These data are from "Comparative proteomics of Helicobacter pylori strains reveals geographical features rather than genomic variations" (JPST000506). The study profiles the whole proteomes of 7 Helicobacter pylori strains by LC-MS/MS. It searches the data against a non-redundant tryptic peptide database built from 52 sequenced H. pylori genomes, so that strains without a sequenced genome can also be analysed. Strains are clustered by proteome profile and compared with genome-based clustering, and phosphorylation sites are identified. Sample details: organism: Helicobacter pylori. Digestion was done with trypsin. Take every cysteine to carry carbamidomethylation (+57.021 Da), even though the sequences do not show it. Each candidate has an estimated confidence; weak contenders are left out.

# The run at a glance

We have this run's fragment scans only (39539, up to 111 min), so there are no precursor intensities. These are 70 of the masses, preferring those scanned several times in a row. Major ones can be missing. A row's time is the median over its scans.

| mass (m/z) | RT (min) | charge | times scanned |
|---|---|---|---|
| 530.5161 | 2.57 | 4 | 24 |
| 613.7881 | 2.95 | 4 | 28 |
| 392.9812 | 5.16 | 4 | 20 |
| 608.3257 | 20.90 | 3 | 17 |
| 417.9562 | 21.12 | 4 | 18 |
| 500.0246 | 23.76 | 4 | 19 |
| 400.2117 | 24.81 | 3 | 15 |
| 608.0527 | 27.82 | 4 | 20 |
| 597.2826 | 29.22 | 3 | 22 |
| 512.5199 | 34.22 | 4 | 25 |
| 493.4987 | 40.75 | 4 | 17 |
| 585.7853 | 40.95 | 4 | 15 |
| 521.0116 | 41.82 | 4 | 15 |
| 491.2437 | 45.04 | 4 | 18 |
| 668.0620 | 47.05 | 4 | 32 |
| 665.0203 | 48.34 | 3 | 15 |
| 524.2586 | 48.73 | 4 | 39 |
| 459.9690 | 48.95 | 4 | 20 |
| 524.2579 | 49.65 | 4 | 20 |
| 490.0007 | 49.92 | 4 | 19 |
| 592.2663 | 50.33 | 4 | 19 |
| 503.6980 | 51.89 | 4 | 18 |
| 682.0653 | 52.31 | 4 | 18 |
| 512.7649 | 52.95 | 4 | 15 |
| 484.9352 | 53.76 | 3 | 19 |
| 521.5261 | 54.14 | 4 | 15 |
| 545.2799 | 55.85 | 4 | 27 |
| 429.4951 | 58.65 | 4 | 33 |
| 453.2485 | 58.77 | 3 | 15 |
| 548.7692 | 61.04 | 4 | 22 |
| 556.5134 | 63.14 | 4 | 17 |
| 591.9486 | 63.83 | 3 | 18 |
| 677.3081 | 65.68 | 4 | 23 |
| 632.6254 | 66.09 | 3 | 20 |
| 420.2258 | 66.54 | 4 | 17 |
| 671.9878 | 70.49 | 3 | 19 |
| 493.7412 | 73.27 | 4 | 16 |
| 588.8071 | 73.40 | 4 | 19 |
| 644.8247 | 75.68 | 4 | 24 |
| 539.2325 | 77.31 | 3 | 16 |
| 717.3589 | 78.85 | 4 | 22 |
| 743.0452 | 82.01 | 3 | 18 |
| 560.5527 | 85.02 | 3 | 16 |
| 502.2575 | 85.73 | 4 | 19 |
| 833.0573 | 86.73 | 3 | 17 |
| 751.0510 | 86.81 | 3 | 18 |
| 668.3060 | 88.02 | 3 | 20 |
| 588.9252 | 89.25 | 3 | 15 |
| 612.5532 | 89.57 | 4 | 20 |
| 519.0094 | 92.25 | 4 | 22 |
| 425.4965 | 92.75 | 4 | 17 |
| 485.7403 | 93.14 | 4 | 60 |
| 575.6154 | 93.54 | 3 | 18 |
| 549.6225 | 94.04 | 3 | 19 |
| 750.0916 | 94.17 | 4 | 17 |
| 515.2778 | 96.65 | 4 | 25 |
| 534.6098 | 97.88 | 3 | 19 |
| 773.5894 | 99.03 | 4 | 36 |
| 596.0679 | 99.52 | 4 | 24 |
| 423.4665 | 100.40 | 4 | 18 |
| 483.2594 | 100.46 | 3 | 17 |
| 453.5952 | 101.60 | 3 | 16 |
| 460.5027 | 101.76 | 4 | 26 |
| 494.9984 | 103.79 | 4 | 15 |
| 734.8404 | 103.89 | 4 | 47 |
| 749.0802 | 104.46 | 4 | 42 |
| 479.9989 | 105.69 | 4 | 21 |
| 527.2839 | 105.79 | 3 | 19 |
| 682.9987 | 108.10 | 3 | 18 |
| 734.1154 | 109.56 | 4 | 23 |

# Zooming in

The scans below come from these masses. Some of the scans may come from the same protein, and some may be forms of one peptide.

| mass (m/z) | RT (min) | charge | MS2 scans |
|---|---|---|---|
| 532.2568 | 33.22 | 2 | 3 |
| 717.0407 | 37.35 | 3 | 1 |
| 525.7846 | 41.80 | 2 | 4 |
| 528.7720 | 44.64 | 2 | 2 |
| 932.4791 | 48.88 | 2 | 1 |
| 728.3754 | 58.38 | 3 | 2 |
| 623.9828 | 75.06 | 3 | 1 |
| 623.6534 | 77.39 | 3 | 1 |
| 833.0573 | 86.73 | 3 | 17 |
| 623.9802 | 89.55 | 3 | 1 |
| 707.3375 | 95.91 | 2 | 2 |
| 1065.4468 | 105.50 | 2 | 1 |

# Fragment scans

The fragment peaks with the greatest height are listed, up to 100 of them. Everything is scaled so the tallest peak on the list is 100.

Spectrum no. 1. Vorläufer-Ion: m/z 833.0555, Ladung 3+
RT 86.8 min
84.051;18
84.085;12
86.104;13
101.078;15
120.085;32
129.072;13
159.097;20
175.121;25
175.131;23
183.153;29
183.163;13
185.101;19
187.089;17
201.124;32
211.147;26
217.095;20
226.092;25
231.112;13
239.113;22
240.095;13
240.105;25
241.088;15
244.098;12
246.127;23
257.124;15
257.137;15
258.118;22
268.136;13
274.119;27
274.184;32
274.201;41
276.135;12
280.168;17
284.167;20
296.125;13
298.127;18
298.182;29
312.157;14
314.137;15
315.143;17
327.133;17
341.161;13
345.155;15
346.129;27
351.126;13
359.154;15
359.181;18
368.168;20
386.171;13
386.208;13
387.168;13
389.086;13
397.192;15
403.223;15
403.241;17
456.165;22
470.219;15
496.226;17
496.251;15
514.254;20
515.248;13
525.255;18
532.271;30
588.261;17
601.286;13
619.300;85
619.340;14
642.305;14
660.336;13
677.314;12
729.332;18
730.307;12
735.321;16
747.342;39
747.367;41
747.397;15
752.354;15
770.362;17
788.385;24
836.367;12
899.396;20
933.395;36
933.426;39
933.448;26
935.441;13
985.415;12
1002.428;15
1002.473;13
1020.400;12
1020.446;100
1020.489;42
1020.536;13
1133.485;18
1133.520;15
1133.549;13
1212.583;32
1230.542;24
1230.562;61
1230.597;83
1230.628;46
Assigned peaks:
  175.121 y1
  201.124 b2
  258.118 y4-17^2
  274.184 y2
  280.168 PLS-18 internal
  284.167 b3-18
  298.182 PLS internal
  346.129 SEE internal
  359.154 TEQ internal
  386.208 y3-17
  403.223 b4
  403.241 y3
  514.254 b5-18
  515.248 y4-17
  532.271 b5
  601.286 y5-18
  619.300 y5
  642.305 b6-18
  660.336 b6
  729.332 y6-18
  747.367 y6
  788.385 b7
  933.448 y7
  1002.473 y8-18
  1020.489 y8
  1133.549 y9
  1212.583 y10-18
  1230.597 y10
Best hit: VTTTEQKFSSSAPLSWQSEEVR [low]; or VTTTEQKFSSSAPISWQSEEVR [very low]
The sequence fits with Ile and with Leu.
Source protein: a variant or close relative of TonB-dependent receptor family protein (F7218_04630, A0A7K1P0Z6)

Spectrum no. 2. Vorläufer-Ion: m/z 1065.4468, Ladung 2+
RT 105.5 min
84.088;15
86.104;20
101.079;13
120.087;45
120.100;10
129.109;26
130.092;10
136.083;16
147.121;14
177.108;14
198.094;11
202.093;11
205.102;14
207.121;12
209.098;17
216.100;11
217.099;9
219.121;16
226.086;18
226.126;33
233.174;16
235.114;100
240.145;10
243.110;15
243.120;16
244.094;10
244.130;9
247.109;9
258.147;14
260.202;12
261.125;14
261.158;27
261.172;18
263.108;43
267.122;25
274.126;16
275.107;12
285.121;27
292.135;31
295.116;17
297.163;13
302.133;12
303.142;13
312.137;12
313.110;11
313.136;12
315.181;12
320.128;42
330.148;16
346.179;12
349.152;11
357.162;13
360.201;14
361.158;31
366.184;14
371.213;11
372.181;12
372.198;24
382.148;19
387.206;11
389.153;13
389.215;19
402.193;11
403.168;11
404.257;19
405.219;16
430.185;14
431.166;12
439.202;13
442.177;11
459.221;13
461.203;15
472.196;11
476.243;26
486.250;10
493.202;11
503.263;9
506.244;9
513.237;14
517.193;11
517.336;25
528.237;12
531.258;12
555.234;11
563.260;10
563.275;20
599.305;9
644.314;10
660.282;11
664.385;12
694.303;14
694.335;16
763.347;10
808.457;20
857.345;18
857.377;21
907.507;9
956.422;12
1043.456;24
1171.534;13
Assigned peaks:
  235.114 a2
  244.130 y2-17
  261.158 y2
  263.108 b2
  292.135 a3
  320.128 b3
  349.152 FSN internal
  372.181 y3-17
  389.215 y3
  439.202 FGFS internal
  459.221 y4-17
  476.243 y4
  493.202 SNQY internal
  513.237 y9-18^2
  563.275 y5
  694.303 y6
  857.377 y7
  956.422 y8
  1043.456 y9
  1171.534 y10
Best hit: DFGFSNQYQSVYMSSQNK [high]
Source protein: TonB-dependent receptor family protein (F7218_04630, A0A7K1P0Z6)

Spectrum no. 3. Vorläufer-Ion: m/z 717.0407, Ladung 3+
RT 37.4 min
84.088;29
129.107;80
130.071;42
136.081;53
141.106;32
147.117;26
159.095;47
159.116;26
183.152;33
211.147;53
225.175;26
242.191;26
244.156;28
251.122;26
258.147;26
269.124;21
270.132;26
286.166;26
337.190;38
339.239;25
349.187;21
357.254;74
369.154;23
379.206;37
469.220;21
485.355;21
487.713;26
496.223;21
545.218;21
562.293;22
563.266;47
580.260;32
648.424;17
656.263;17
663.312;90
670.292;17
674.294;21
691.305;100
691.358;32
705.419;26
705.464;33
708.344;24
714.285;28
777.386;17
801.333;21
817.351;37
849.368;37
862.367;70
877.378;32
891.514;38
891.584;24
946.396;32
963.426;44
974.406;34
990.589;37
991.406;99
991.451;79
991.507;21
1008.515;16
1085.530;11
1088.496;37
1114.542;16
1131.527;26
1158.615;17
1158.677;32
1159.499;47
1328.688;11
Assigned peaks:
  147.117 y1
  258.147 a2
  269.124 b2-17
  339.239 y3-18
  349.187 GYK internal
  357.254 y3
  469.220 WNPA internal
  485.355 y4
  487.713 b7-17^2
  496.223 b7^2
  563.266 b4
  580.260 b9^2
  648.424 y5
  663.312 a5
  674.294 b5-17
  691.305 b5
  705.419 y6
  877.378 b6
  891.514 y8
  963.426 a7
  974.406 b7-17
  990.589 y9
  991.451 b7
  1088.496 b8
  1131.527 a9
  1158.677 y11
  1159.499 b9
Best hit: ERYNQWNPAVSVGYKPIK [high]
Source protein: TonB-dependent receptor family protein (F7218_04630, A0A7K1P0Z6)

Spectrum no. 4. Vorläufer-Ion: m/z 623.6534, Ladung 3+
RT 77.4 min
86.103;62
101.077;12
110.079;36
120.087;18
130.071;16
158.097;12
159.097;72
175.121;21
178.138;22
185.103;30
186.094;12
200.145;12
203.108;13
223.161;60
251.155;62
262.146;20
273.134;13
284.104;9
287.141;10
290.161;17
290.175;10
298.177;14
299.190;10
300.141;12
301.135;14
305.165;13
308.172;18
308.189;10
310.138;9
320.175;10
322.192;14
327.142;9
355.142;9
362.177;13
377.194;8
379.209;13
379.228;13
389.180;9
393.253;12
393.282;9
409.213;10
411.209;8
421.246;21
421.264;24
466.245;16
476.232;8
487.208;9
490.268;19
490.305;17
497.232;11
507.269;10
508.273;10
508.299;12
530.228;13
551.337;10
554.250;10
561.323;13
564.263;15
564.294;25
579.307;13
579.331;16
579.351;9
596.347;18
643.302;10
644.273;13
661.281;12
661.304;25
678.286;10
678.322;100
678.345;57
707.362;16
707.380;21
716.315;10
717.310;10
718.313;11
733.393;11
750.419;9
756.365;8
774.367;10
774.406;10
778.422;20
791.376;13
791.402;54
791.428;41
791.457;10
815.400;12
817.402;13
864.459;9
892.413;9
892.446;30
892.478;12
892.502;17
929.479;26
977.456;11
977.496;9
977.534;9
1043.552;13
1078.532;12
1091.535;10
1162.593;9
Assigned peaks:
  158.097 y1-17
  175.121 y1
  223.161 a2
  251.155 b2
  287.141 SAQ internal
  290.161 b6^2
  305.165 y2-17
  308.172 b3
  322.192 y2
  362.177 y3-17
  379.209 y3
  421.264 b4
  490.268 b5-18
  507.269 y4
  508.299 b5
  551.337 a6
  561.323 b6-18
  564.294 y5
  579.331 b6
  661.304 y6-17
  678.322 y6
  707.380 b7
  716.315 y13-17^2
  774.406 b15^2
  778.422 b8
  791.428 y7
  892.478 b9
  977.496 y8
  1078.532 b10
  1091.535 y9
  1162.593 y10
Best hit: HIGISAQANWINGQGFR [high]
Source protein: TonB-dependent receptor family protein (F7218_04630, A0A7K1P0Z6)

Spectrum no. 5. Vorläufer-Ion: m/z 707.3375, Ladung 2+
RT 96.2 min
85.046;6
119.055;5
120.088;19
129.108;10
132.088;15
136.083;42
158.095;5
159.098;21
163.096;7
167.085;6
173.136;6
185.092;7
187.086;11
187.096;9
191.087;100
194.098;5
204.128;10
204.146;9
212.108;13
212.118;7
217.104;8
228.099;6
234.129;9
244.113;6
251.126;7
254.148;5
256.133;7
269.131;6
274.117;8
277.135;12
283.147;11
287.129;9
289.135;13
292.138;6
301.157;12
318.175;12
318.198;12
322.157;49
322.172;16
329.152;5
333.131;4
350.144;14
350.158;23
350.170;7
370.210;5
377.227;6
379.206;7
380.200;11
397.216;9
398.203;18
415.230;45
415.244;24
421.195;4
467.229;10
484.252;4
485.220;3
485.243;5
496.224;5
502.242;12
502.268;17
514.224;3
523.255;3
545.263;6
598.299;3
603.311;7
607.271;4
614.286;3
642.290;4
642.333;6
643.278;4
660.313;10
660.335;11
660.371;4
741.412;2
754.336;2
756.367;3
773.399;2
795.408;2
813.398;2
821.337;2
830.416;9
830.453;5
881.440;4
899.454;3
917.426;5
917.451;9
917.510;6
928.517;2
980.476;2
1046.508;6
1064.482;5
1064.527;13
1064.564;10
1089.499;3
Assigned peaks:
  204.128 y2
  301.157 y3-17
  318.175 y3
  322.157 a2
  350.144 b2
  397.216 y4-18
  398.203 y4-17
  415.230 y4
  484.252 y5-18
  485.243 y5-17
  502.268 y5
  603.311 y6
  642.333 y7-18
  643.278 y7-17
  660.335 y7
  754.336 b6
  756.367 y8-17
  773.399 y8
  813.398 y9-17
  830.453 y9
  899.454 y10-18
  917.451 y10
  1046.508 y11-18
  1064.527 y11
Best hit: YWFSGIGTSPNGK [high]
Source protein: TonB-dependent receptor family protein (F7218_04630, A0A7K1P0Z6)

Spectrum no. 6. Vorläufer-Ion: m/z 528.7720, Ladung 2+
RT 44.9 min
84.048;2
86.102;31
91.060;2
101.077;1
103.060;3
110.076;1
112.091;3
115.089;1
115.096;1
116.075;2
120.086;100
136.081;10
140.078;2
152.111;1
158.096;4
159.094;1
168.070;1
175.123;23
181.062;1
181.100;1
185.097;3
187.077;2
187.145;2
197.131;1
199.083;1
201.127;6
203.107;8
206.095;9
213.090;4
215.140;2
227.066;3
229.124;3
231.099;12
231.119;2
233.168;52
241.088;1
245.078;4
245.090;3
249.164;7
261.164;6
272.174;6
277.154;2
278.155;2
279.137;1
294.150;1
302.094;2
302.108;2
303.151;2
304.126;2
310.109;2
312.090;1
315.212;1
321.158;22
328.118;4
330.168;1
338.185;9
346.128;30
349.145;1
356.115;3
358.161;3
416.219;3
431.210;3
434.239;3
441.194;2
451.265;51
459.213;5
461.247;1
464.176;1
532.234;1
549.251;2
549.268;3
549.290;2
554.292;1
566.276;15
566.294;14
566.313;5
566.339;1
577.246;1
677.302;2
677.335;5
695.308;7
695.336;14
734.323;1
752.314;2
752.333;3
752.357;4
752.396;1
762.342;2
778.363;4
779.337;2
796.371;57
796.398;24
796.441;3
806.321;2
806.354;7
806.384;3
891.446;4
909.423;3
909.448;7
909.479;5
Assigned peaks:
  158.096 y1-17
  175.123 y1
  233.168 a2
  261.164 b2
  321.158 y2-17
  328.118 TED-18 internal
  338.185 y2
  346.128 TED internal
  358.161 EDL internal
  434.239 y3-17
  451.265 y3
  459.213 LTED internal
  549.268 y4-17
  566.294 y4
  677.335 y5-18
  695.336 y5
  778.363 y6-18
  779.337 y6-17
  796.371 y6
  891.446 y7-18
  909.479 y7
Best hit: FLTEDLYR [high]
Source protein: TonB-dependent receptor family protein (F7218_04630, A0A7K1P0Z6)

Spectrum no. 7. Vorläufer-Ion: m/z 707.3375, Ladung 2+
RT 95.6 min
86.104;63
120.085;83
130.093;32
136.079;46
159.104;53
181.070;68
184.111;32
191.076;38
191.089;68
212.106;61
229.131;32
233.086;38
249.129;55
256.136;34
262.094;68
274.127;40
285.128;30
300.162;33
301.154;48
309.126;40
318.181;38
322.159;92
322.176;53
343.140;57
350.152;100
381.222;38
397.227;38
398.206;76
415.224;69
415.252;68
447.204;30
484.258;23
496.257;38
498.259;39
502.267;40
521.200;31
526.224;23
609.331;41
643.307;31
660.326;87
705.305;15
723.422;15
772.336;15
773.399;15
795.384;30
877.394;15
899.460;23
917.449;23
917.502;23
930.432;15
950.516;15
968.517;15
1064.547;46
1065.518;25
Same precursor as scan 5. Shared peaks include that scan's b2, y3, y4, y5, y7, y8, y10 and y11.
Assigned peaks:
  136.079 a1
  300.162 y3-18
  301.154 y3-17
  318.181 y3
  322.159 a2
  350.152 b2
  398.206 y4-17
  415.224 y4
  484.258 y5-18
  502.267 y5
  643.307 y7-17
  660.326 y7
  773.399 y8
  899.460 y10-18
  917.449 y10
  1064.547 y11
Best hit: YWFSGIGTSPNGK [high]
Source protein: TonB-dependent receptor family protein (F7218_04630, A0A7K1P0Z6)

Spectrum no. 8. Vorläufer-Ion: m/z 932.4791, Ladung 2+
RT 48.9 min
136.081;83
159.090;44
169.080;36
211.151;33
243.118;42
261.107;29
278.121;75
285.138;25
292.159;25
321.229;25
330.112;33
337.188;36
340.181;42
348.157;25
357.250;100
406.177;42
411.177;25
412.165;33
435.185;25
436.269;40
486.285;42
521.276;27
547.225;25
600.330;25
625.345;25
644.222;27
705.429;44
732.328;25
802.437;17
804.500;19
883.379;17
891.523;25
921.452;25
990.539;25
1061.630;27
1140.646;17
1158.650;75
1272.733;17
Compared with scan 3, the neutral mass is about 285.16 Da lighter. Shared peaks include that scan's y3, y6 and y8.
Assigned peaks:
  136.081 a1
  159.090 immonium W
  278.121 b2
  357.250 y3
  406.177 b3
  705.429 y6
  804.500 y7
  891.523 y8
  1061.630 y10
  1140.646 y11-18
  1158.650 y11
  1272.733 y12
Best hit: YNQWNPAVSVGYKPIK [high]
Source protein: TonB-dependent receptor family protein (F7218_04630, A0A7K1P0Z6)

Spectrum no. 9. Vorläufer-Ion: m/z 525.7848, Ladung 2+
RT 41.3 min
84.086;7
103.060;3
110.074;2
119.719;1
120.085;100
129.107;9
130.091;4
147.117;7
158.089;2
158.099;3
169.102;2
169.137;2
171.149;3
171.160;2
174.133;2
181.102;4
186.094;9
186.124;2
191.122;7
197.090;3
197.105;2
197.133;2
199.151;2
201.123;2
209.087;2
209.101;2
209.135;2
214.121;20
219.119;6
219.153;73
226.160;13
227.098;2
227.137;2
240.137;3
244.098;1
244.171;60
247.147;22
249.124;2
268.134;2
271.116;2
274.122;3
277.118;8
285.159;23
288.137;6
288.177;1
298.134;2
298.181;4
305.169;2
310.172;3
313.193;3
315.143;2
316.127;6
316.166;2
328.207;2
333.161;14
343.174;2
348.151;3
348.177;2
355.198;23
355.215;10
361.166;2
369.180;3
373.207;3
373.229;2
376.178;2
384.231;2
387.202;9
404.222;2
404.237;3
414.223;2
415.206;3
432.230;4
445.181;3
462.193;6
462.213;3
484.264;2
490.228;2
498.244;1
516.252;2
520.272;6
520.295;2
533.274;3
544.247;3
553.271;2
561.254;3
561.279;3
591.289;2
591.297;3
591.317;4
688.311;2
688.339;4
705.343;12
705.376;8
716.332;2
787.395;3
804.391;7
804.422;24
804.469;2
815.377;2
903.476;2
Assigned peaks:
  120.085 a1
  130.091 y1-17
  147.117 y1
  186.124 VN-28 internal
  214.121 VN internal
  219.153 a2
  227.098 EP internal
  227.137 y2-17
  244.171 y2
  247.147 b2
  249.124 FE-28 internal
  277.118 FE internal
  285.159 VNA internal
  328.207 b3-18
  333.161 NAF internal
  348.151 AFE internal
  355.198 y3-18
  373.207 y3
  432.230 VNAF internal
  462.193 NAFE internal
  520.272 y4
  591.317 y5
  688.339 y6-17
  705.343 y6
  787.395 y7-17
  804.422 y7
  903.476 y8
Best hit: FVVNAFEPK [high]
Source protein: TonB-dependent receptor family protein (F7218_04630, A0A7K1P0Z6)

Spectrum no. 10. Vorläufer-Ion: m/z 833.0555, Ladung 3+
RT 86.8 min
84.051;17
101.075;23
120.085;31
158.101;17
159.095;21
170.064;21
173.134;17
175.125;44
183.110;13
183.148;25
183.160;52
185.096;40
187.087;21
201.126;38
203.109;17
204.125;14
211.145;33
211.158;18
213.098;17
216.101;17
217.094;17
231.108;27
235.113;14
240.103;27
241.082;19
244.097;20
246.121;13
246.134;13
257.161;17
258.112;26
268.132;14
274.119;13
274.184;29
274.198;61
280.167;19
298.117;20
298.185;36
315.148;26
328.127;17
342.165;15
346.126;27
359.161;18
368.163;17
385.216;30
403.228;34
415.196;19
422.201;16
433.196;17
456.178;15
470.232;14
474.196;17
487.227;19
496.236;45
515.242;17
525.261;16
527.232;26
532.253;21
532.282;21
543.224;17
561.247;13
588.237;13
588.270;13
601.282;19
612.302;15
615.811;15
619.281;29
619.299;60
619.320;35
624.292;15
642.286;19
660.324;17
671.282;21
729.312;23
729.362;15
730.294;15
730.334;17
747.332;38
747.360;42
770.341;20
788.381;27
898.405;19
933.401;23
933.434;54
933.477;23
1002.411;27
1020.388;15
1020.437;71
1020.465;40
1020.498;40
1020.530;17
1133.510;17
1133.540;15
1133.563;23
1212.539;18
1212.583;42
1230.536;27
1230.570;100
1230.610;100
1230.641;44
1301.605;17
Assigned peaks:
  173.134 a2
  175.125 y1
  183.110 b2-18
  201.126 b2
  257.161 y2-17
  274.184 y2
  346.126 SEE internal
  359.161 TEQ internal
  385.216 b4-18
  403.228 b4
  433.196 TTTE internal
  515.242 y4-17
  532.253 b5
  532.282 y4
  601.282 y5-18
  615.811 y10^2
  619.299 y5
  642.286 b6-18
  660.324 b6
  729.362 y6-18
  730.334 y6-17
  747.360 y6
  933.434 y7
  1020.465 y8
  1133.563 y9
  1212.583 y10-18
  1230.610 y10
  1301.605 y11
Best hit: VTTTEQKFSSSAPLSWQSEEVR [low]; or VTTTEQKFSSSAPISWQSEEVR [very low]
The sequence fits with Ile and with Leu.
Source protein: a variant or close relative of TonB-dependent receptor family protein (F7218_04630, A0A7K1P0Z6)

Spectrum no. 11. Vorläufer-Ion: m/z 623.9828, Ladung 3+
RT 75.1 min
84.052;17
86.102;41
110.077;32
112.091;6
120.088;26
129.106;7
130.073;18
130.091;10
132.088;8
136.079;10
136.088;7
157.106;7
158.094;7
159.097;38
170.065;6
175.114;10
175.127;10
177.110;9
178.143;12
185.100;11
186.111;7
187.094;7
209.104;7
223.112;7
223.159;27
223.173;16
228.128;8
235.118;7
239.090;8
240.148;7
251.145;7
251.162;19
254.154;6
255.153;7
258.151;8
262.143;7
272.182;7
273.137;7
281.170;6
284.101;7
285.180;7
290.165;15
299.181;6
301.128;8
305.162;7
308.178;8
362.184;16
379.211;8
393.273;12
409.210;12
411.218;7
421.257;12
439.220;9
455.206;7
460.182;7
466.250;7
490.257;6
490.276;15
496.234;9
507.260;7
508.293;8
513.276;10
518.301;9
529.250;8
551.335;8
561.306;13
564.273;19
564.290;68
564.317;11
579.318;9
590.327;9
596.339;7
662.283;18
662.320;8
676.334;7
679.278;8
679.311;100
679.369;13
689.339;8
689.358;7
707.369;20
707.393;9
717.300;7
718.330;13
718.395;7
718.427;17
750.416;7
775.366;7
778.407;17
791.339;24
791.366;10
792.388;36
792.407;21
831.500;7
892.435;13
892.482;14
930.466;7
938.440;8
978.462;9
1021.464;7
Relative to scan 4, the neutral mass is about 0.99 Da heavier. Recurring here: scan 4's b6, b6^2, b7, b8, b9, y3, y4 and y5. Shifted by that mass: that scan's y6 to 679.311, y7 to 792.407, y8 to 978.462.
Assigned peaks:
  157.106 y1-18
  158.094 y1-17
  175.114 y1
  223.159 a2
  251.145 b2
  281.170 b6-18^2
  290.165 b6^2
  305.162 y2-17
  308.178 b3
  362.184 y3-17
  379.211 y3
  421.257 b4
  490.257 y4-17
  490.276 b5-18
  507.260 y4
  508.293 b5
  551.335 a6
  561.306 b6-18
  564.290 y5
  579.318 b6
  596.339 b11^2
  662.283 y6-17
  679.311 y6
  689.358 b7-18
  707.393 b7
  775.366 y7-17
  778.407 b8
  792.407 y7
  892.482 b9
  978.462 y8
Best hit: HIGISAQANWIN[Deamidated]GQGFR [high]
Source protein: TonB-dependent receptor family protein (F7218_04630, A0A7K1P0Z6)

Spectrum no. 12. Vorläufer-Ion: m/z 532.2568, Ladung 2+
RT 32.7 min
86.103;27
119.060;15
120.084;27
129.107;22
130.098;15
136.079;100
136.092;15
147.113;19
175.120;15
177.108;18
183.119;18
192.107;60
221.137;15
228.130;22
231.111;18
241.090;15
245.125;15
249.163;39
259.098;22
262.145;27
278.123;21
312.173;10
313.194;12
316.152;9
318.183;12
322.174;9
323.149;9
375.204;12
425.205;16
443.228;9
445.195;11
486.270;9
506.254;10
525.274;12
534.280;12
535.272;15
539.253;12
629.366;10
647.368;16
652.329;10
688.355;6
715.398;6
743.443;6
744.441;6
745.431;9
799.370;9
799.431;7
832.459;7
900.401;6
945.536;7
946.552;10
Assigned peaks:
  120.084 immonium F
  136.079 a1
  147.113 y1
  262.145 y2
  375.204 FLN internal
  425.205 y3
  525.274 b4
  539.253 y4
  652.329 y5
  799.370 y6
  900.401 b7-17
Best hit: YTFLNYDK [high]
Source protein: TonB-dependent receptor family protein (F7218_04630, A0A7K1P0Z6)

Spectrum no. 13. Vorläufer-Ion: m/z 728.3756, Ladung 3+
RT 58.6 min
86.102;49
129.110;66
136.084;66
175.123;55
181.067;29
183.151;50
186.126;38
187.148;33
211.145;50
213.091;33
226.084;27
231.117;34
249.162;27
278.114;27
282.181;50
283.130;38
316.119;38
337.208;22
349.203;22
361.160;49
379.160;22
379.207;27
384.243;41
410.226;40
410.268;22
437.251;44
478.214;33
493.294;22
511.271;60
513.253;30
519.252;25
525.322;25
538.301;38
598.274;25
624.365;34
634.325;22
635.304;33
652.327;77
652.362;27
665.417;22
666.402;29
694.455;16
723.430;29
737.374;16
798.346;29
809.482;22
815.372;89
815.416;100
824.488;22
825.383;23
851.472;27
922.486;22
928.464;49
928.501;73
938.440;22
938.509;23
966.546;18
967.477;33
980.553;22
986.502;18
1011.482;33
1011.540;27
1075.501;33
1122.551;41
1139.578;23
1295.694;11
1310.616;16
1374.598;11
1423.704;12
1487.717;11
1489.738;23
Assigned peaks:
  175.123 y1
  186.126 b2
  282.181 PLA internal
  379.160 YNT internal
  437.251 y3
  538.301 y4
  624.365 PLAQTL internal
  634.325 y5-18
  635.304 y5-17
  652.327 y5
  809.482 b8
  815.416 y6
  928.501 y7
  980.553 b10
  1011.540 y8-64
  1075.501 y8
  1139.578 y9-64
  1374.598 y11
  1487.717 y12
Best hit: GKPLAQTLGNQM[Oxidation]LYNTYVR [high]
Source protein: TonB-dependent receptor family protein (F7218_04630, A0A7K1P0Z6)

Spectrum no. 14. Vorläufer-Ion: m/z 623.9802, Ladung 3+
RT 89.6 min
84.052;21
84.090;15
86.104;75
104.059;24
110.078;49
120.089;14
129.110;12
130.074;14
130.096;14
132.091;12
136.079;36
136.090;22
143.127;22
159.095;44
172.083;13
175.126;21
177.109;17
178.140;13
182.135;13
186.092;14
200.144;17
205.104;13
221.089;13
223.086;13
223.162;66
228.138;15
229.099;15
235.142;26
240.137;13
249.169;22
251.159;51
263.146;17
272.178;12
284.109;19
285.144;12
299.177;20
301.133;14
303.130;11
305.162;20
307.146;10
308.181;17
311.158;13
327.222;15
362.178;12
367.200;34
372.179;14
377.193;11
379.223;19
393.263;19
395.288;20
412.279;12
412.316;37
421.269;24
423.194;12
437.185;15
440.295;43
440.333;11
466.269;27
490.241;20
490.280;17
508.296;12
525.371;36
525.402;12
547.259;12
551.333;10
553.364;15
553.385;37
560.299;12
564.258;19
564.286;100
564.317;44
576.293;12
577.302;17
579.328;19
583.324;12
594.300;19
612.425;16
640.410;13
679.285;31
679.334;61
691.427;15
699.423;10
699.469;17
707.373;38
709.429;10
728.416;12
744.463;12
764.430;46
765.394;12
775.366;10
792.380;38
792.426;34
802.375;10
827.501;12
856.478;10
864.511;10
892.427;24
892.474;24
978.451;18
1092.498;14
Same precursor as scan 11, but 14 min later. Shared peaks include that scan's b3, b5, b6, b9, y5 and y8.
Assigned peaks:
  159.095 immonium W
  175.126 y1
  223.162 a2
  251.159 b2
  305.162 y2-17
  308.181 b3
  362.178 y3-17
  379.223 y3
  393.263 a4
  421.269 b4
  490.241 y4-17
  490.280 b5-18
  508.296 b5
  547.259 y5-17
  551.333 a6
  564.286 y5
  579.328 b6
  679.334 y6
  707.373 b7
  775.366 y7-17
  792.380 y7
  892.474 b9
  978.451 y8
  1092.498 y9
Best hit: HIGISAQANWIN[Deamidated]GQGFR [high]
Source protein: TonB-dependent receptor family protein (F7218_04630, A0A7K1P0Z6)

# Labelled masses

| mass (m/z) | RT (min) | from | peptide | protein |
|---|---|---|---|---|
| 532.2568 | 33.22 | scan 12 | YTFLNYDK | TonB-dependent receptor family protein (A0A7K1P0Z6) |
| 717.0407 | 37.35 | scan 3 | ERYNQWNPAVSVGYKPIK | TonB-dependent receptor family protein (A0A7K1P0Z6) |
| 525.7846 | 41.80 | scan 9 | FVVNAFEPK | TonB-dependent receptor family protein (A0A7K1P0Z6) |
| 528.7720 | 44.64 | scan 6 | FLTEDLYR | TonB-dependent receptor family protein (A0A7K1P0Z6) |
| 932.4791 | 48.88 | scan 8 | YNQWNPAVSVGYKPIK | TonB-dependent receptor family protein (A0A7K1P0Z6) |
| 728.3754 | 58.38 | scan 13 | GKPLAQTLGNQM[Oxidation]LYNTYVR | TonB-dependent receptor family protein (A0A7K1P0Z6) |
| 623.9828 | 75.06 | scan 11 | HIGISAQANWIN[Deamidated]GQGFR | TonB-dependent receptor family protein (A0A7K1P0Z6) |
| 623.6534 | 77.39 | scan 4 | HIGISAQANWINGQGFR | TonB-dependent receptor family protein (A0A7K1P0Z6) |
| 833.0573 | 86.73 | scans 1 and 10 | VTTTEQKFSSSAPLSWQSEEVR (I or L uncertain) | a variant or close relative of TonB-dependent receptor family protein (A0A7K1P0Z6) |
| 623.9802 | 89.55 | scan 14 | HIGISAQANWIN[Deamidated]GQGFR | TonB-dependent receptor family protein (A0A7K1P0Z6) |
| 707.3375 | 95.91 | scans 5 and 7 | YWFSGIGTSPNGK | TonB-dependent receptor family protein (A0A7K1P0Z6) |
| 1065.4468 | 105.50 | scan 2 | DFGFSNQYQSVYMSSQNK | TonB-dependent receptor family protein (A0A7K1P0Z6) |

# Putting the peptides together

- Scans 1, 2, 3, 4, 5, 6, 7, 8, 9, 10, 11, 12, 13 and 14: 10 peptides of TonB-dependent receptor family protein (F7218_04630, A0A7K1P0Z6) or of its close relatives.